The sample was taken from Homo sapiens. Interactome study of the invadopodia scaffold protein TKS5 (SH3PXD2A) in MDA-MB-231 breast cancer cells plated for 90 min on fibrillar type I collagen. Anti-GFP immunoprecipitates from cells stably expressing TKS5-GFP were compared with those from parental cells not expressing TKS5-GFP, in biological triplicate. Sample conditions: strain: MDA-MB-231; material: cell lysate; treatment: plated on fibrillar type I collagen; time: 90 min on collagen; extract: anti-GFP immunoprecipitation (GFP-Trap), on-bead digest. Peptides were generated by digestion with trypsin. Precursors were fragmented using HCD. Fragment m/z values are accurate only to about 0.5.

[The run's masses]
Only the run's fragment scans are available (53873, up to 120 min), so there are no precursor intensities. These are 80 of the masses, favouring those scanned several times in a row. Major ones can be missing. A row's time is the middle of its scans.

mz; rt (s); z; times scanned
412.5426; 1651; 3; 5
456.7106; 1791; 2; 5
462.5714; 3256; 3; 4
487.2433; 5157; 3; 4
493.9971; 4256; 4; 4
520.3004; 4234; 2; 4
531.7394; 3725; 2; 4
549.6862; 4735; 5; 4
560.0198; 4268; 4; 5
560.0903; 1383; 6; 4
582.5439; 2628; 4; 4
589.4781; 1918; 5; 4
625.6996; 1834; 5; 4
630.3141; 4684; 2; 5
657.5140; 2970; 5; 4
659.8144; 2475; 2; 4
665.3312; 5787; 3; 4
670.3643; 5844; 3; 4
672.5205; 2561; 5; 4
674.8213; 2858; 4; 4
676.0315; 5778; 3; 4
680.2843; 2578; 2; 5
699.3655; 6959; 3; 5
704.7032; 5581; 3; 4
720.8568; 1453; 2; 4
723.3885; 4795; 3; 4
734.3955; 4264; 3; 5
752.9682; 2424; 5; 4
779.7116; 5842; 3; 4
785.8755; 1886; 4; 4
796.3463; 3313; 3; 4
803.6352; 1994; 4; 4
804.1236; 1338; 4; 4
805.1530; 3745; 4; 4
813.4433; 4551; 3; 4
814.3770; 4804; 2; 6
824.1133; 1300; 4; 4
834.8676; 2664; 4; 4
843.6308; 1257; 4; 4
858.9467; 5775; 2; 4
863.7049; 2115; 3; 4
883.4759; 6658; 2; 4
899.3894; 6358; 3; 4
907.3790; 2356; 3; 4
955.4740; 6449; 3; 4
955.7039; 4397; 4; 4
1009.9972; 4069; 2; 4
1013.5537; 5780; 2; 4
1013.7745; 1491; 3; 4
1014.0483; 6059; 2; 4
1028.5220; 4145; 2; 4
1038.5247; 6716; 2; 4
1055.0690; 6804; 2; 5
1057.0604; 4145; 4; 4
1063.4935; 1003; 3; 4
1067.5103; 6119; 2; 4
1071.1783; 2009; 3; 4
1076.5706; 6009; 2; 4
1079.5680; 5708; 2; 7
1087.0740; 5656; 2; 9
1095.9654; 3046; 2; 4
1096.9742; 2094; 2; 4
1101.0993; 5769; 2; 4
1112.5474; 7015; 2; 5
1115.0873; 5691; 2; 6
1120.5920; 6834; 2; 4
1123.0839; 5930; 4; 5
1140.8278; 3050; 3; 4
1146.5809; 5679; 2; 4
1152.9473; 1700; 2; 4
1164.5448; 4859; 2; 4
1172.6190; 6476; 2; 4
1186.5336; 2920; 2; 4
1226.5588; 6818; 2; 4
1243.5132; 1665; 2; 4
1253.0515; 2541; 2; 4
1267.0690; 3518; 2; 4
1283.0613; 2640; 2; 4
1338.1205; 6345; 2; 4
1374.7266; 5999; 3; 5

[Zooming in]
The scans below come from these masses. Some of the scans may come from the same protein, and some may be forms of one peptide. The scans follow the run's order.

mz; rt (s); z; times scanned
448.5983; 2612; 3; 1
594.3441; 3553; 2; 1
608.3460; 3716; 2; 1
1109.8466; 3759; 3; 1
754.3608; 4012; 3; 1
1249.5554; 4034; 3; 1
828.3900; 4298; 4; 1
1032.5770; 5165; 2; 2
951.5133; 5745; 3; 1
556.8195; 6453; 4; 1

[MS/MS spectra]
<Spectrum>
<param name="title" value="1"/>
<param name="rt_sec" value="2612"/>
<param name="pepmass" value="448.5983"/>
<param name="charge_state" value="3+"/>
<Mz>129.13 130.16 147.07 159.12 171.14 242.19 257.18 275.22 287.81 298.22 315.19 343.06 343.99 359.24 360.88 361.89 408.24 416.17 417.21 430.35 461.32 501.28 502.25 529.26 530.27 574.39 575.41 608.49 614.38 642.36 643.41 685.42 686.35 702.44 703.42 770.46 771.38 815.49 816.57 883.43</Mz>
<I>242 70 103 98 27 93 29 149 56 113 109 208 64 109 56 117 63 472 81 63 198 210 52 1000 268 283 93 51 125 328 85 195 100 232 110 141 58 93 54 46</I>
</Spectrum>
Best match: RSDGLLQLWKK
How sure: 99%
Close rivals: none found
Protein: Pleckstrin homology-like domain family A member 1 (PHLDA1, Q8WV24)
Ions assigned: 529.26 (b(5)); 416.17 (b(4)); 642.36 (b(6)); 574.39 (y(4)); 530.27 (b(5) isotope); 129.13 (a(1) or y(1)-H2O); 702.44 (y(5)); 461.32 (y(3)); 685.42 (y(5)-NH3); 275.22 (y(2)); 770.46 (b(7)); 703.42 (y(5) isotope); 359.24 (b(3)); 147.07 (y(1)); 686.35 (y(5)-NH3 isotope); 159.12 (immonium W); 815.49 (y(6)); 575.41 (y(4) isotope); 643.41 (b(6) isotope); 417.21 (b(4) isotope); 408.24 (y(6)++); 771.38 (b(7) isotope); 287.81 (y(4)++); 816.57 (y(6) isotope); 883.43 (b(8)); 257.18 (y(2)-H2O)

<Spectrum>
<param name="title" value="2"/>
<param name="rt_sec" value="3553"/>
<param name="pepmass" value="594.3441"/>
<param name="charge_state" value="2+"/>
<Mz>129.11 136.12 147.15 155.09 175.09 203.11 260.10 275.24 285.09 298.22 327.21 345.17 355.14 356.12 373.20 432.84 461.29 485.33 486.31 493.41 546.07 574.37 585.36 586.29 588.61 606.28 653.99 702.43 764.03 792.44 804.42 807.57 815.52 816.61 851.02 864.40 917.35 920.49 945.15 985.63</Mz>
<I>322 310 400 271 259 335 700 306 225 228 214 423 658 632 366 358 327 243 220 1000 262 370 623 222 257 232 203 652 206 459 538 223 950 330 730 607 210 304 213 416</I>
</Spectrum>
Relative to scan 1, the neutral mass is about 156.10 Da lighter. The peaks in common include scan 1's y(1), y(2), y(3), y(4), y(5) and y(6). Shifted by that mass: scan 1's b(3) to 203.11 (b(2) here), b(4) to 260.10 (b(3) here), b(5) to 373.20 (b(4) here), b(6) to 486.31 (b(5) here).
Best match: SDGLLQLWKK
How sure: 99%
Close rivals: none found
Protein: Pleckstrin homology-like domain family A member 1 (PHLDA1, Q8WV24)
Ions assigned: 493.41 (y(8)++); 815.52 (y(6)); 260.10 (b(3)); 355.14 (b(4)-H2O); 702.43 (y(5)); 585.36 (prec-H2O++); 345.17 (a(4)); 985.63 (y(8)); 147.15 (y(1)); 574.37 (y(4)); 373.20 (b(4)); 203.11 (b(2)); 816.61 (y(6) isotope); 461.29 (y(3)); 129.11 (y(1)-H2O); 275.24 (y(2)); 175.09 (a(2)); 486.31 (b(5))

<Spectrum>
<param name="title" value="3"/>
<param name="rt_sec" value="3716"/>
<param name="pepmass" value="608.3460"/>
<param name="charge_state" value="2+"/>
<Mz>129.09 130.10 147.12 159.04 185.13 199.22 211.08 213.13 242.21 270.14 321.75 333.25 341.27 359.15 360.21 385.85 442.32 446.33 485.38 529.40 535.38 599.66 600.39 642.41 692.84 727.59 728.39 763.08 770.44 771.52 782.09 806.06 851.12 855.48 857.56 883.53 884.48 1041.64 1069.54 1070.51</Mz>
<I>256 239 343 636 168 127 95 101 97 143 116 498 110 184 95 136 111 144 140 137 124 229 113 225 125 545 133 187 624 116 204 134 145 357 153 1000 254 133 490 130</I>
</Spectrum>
Relative to scan 1, the neutral mass is about 128.10 Da lighter. The peaks in common include scan 1's b(3), b(5), b(6), b(7), b(8) and y(1). Shifted by that mass: scan 1's y(3) to 333.25 (y(2) here), y(4) to 446.33 (y(3) here).
Best match: RSDGLLQLWK
How sure: 99%
Close rivals: none found
Protein: Pleckstrin homology-like domain family A member 1 (PHLDA1, Q8WV24)
Ions assigned: 883.53 (b(8)); 159.04 (immonium W); 770.44 (b(7)); 333.25 (y(2)); 1069.54 (b(9)); 147.12 (y(1)); 129.09 (y(1)-H2O or a(1)); 884.48 (b(8) isotope); 599.66 (prec-H2O++); 642.41 (b(6)); 359.15 (b(3)); 857.56 (y(7)); 446.33 (y(3)); 529.40 (b(5)); 385.85 (b(7)++); 1041.64 (y(9)-H2O or a(9)); 1070.51 (b(9) isotope); 535.38 (b(9)++); 771.52 (b(7) isotope); 321.75 (b(6)++); 442.32 (b(8)++); 341.27 (b(3)-H2O)

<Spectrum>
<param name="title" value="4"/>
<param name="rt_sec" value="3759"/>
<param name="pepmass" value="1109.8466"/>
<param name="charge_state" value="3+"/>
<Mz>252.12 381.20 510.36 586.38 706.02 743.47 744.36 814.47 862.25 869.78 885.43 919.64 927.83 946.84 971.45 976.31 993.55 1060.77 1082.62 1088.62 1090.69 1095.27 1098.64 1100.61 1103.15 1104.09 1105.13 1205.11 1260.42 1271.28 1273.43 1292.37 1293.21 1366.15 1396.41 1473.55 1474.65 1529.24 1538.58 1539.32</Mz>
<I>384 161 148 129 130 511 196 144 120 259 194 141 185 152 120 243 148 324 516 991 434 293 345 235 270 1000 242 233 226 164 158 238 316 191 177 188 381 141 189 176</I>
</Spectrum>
Best match: NHEEEMLALRGQTGGDVN(deam)VEM(ox)DAAPGVDLSR
How sure: 35%
Close rivals: NHEEEMLALRGQTGGDVNVEM(ox)DAAPGVDLSR picked at isotope +1 (prob. 15%); NHEEEM(ox)LALRGQTGGDVN(deam)VEMDAAPGVDLSR (prob. 10%)
Protein: Keratin, type I cytoskeletal 16 (KRT16, P08779) (or a close relative), a common contaminant, if the peptide is right
Ions assigned, assuming the first: 1104.09 (prec-H2O+++); 743.47 (y(7)); 1090.69 (b(20)++); 252.12 (b(2)); 1474.65 (y(28)++); 1293.21 (b(24)++); 869.78 (b(16)++); 744.36 (y(7) isotope); 885.43 (y(9)); 1538.58 (y(29)++); 381.20 (b(3)); 946.84 (b(27)+++); 510.36 (b(4)); 814.47 (y(8)); 919.64 (b(17)++)

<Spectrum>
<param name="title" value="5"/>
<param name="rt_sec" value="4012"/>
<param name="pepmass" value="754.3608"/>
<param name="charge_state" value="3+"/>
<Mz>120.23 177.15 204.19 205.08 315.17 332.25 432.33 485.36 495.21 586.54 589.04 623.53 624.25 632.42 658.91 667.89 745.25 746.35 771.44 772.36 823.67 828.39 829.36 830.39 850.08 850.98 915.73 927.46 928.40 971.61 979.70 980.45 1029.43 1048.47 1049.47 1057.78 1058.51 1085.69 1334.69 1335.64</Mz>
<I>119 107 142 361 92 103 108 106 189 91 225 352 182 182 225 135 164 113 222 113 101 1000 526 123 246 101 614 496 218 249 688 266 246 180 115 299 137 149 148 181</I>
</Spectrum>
Best match: FGVQMDRVDQSAVGFEYQGK
How sure: 99%
Close rivals: none found
Protein: Src substrate cortactin (CTTN, Q14247)
Ions assigned: 828.39 (y(7)); 979.70 (y(17)++); 915.73 (y(16)++); 829.36 (y(7) isotope); 927.46 (y(8)); 205.08 (b(2)); 623.53 (b(11)-H2O++); 1057.78 (y(19)++ or b(19)++); 1029.43 (b(18)++ or y(18)++); 850.08 (y(15)++); 658.91 (b(12)-H2O++); 589.04 (b(10)++); 771.44 (y(6)); 928.40 (y(8) isotope); 495.21 (y(4)); 624.25 (y(5)); 632.42 (b(11)++); 1048.47 (b(9)); 1334.69 (b(12)); 204.19 (y(2)); 667.89 (b(12)++); 1049.47 (b(9) isotope); 772.36 (y(6) isotope); 432.33 (b(4)); 177.15 (a(2)); 332.25 (y(3)); 315.17 (y(3)-NH3)

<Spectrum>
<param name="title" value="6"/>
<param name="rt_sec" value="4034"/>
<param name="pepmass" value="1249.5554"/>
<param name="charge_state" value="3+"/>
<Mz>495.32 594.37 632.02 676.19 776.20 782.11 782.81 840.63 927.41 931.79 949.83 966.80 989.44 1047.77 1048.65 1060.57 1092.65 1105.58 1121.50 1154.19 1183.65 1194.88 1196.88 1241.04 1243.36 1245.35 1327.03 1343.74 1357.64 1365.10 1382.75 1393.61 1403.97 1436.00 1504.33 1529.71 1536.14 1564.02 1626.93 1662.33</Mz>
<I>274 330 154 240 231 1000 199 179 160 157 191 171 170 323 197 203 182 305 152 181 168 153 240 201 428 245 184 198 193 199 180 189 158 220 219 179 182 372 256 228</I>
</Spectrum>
Best match: ASAGHAVSIAQDDAGADDWETDPDFVN(deam)DVSEKEQR
How sure: 40%
Close rivals: ASAGHAVSIAQDDAGADDWETDPDFVNDVSEKEQ(deam)R (prob. 30%); ASAGHAVSIAQDDAGADDWETDPDFVNDVSEKEQR picked at isotope +1 (prob. 10%)
Protein: Src substrate cortactin (CTTN, Q14247), if the peptide is right
Ions assigned, assuming the first: 1564.02 (y(13)); 594.37 (b(7)); 1047.77 (y(17)++); 1105.58 (y(9)); 495.32 (b(6)); 1626.93 (y(29)++); 1196.88 (y(33)+++); 1662.33 (y(30)++); 1092.65 (b(22)++); 1154.19 (y(19)-H2O++ or y(31)+++); 1529.71 (b(30)++)

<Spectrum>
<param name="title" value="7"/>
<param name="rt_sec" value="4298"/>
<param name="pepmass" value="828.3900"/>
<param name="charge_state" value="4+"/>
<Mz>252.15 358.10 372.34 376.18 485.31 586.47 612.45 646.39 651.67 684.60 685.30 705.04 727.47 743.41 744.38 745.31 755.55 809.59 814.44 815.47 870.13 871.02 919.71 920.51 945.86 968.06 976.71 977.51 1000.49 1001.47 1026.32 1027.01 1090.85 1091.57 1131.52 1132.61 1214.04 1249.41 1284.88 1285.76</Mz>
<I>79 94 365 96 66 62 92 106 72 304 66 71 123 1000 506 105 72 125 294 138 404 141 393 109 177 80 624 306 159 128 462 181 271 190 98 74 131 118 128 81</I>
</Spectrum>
Best match: NHEEEMLALRGQTGGDVNVEMDAAPGVDLSR
How sure: 99%
Close rivals: none found
Protein: Keratin, type I cytoskeletal 16 (KRT16, P08779) (or a close relative), a common contaminant
Ions assigned: 743.41 (y(7)); 976.71 (b(18)++); 744.38 (y(7) isotope); 1026.32 (b(19)++); 870.13 (b(16)++); 919.71 (b(17)++); 372.34 (y(7)++); 684.60 (b(19)+++); 814.44 (y(8)); 1090.85 (b(20)++); 1000.49 (y(10)); 815.47 (y(8) isotope); 1214.04 (b(22)++); 1001.47 (y(10) isotope); 1284.88 (b(24)++); 809.59 (b(22)+++); 727.47 (b(20)+++); 1249.41 (b(23)++); 646.39 (y(6)); 1131.52 (y(11)); 358.10 (y(3)-NH3); 612.45 (b(10)++); 252.15 (b(2)); 1132.61 (y(11) isotope); 651.67 (b(18)+++); 755.55 (b(13)++); 705.04 (b(12)++)

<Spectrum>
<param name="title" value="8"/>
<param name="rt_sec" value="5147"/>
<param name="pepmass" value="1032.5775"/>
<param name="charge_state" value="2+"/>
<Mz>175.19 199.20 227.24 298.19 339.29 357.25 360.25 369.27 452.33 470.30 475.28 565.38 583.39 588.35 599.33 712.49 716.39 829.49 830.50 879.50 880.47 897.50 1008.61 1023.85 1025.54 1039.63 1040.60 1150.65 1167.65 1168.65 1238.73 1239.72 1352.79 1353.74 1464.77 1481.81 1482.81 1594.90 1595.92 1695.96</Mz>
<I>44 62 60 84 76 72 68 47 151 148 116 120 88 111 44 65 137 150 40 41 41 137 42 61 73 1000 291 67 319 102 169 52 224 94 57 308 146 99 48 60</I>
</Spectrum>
Best match: IIAATIENAQPILQIDNAR
How sure: 99%
Close rivals: none found
Protein: Keratin, type I cytoskeletal 16 (KRT16, P08779) (or a close relative), a common contaminant
Ions assigned: 1039.63 (y(9)); 1167.65 (y(10)); 1481.81 (y(13)); 1040.60 (y(9) isotope); 1352.79 (y(12)); 1238.73 (y(11)); 452.33 (b(5)-H2O); 829.49 (y(7)); 470.30 (b(5)); 1482.81 (y(13) isotope); 716.39 (y(6)); 897.50 (b(9)); 565.38 (b(6)-H2O); 475.28 (y(4)); 588.35 (y(5)); 1168.65 (y(10) isotope); 1594.90 (y(14)); 1353.74 (y(12) isotope); 583.39 (b(6)); 298.19 (b(3)); 1025.54 (b(10)); 360.25 (y(3)); 1150.65 (y(10)-NH3); 712.49 (b(7)); 199.20 (a(2)); 1023.85 (prec-H2O++); 227.24 (b(2)); 1695.96 (y(15)); 1464.77 (y(13)-NH3); 1239.72 (y(11) isotope); 1595.92 (y(14) isotope); 369.27 (b(4)); 175.19 (y(1)); 1008.61 (b(10)-NH3); 879.50 (b(9)-H2O); 830.50 (y(7) isotope)

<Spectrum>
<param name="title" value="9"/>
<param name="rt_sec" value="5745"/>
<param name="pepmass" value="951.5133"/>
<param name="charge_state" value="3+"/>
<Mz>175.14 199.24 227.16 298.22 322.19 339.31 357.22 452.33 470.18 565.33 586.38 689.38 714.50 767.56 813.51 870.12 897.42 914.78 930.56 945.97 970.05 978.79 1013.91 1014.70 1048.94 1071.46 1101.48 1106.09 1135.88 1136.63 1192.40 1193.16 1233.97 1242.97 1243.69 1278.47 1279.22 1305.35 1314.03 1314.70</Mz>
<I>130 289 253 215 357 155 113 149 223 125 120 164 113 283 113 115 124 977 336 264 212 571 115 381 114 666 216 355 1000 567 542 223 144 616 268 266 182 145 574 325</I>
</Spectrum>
Relative to scan 8, this peptide measures about 788.38 Da heavier. The peaks in common include that scan's b(2), b(3), b(5), b(9) and y(1).
Best match: IIAATIENAQPILQIDNARLAADDFR
How sure: 90%
Close rivals: none found
Protein: Keratin, type I cytoskeletal 16 (KRT16, P08779) (or a close relative), a common contaminant
Ions assigned: 1135.88 (y(20)++); 914.78 (y(16)++); 1071.46 (y(19)++); 1242.97 (y(22)++); 1314.03 (y(24)++); 978.79 (y(17)++); 1192.40 (y(21)++); 322.19 (y(2)); 199.24 (a(2)); 1278.47 (y(23)++); 227.16 (b(2)); 470.18 (b(5)); 298.22 (b(3)); 452.33 (b(5)-H2O); 175.14 (y(1)); 565.33 (b(6)-H2O); 897.42 (b(9)); 1013.91 (y(18)++); 714.50 (y(19)+++)

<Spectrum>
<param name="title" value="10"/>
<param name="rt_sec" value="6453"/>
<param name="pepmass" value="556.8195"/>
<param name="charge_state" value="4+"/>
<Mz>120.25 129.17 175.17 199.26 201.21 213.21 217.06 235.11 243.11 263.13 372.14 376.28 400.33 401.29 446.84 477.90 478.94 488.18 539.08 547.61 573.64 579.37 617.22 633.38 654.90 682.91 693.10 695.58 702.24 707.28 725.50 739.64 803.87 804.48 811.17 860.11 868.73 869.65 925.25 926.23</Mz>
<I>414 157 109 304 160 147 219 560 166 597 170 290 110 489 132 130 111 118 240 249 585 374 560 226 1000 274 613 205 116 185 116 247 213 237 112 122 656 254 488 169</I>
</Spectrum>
Best match: FDLLEELVAKEVLHALKEK
How sure: 99%
Close rivals: none found
Protein: m-AAA protease-interacting protein 1, mitochondrial (MAIP1, Q8WWC4)
Ions assigned: 654.90 (y(17)+++); 868.73 (y(15)++); 263.13 (b(2)); 235.11 (a(2)); 617.22 (y(16)+++); 925.25 (y(16)++); 120.25 (immonium F); 376.28 (b(3)); 682.91 (y(12)++); 739.64 (y(13)++); 804.48 (y(14)++); 633.38 (y(11)++); 129.17 (y(1)-H2O); 725.50 (y(6))

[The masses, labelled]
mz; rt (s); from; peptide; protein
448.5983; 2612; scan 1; RSDGLLQLWKK; PHLDA1
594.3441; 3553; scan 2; SDGLLQLWKK; PHLDA1
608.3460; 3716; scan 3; RSDGLLQLWK; PHLDA1
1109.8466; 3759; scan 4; NHEEEMLALRGQTGGDVN(deam)VEM(ox)DAAPGVDLSR (only a guess); KRT16 (or a close relative), a contaminant, if the peptide is right
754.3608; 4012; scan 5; FGVQMDRVDQSAVGFEYQGK; CTTN
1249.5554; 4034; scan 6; ASAGHAVSIAQDDAGADDWETDPDFVN(deam)DVSEKEQR (only a guess); CTTN, if the peptide is right
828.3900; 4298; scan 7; NHEEEMLALRGQTGGDVNVEMDAAPGVDLSR; KRT16 (or a close relative), a contaminant
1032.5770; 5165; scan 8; IIAATIENAQPILQIDNAR; KRT16 (or a close relative), a contaminant
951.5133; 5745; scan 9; IIAATIENAQPILQIDNARLAADDFR; KRT16 (or a close relative), a contaminant
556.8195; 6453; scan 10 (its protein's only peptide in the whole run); FDLLEELVAKEVLHALKEK; MAIP1 (rests on one peptide)

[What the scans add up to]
- Scans 1, 2 and 3: 3 peptides of Pleckstrin homology-like domain family A member 1 (PHLDA1, Q8WV24). These scans cover residues 159-169 of its 401 residues.
- Scans 7, 8 and 9: 3 peptides of Keratin, type I cytoskeletal 16 (KRT16, P08779), a common contaminant. These scans cover residues 178-203 and 254-284 of its 473 residues. Scan 4 may belong here too.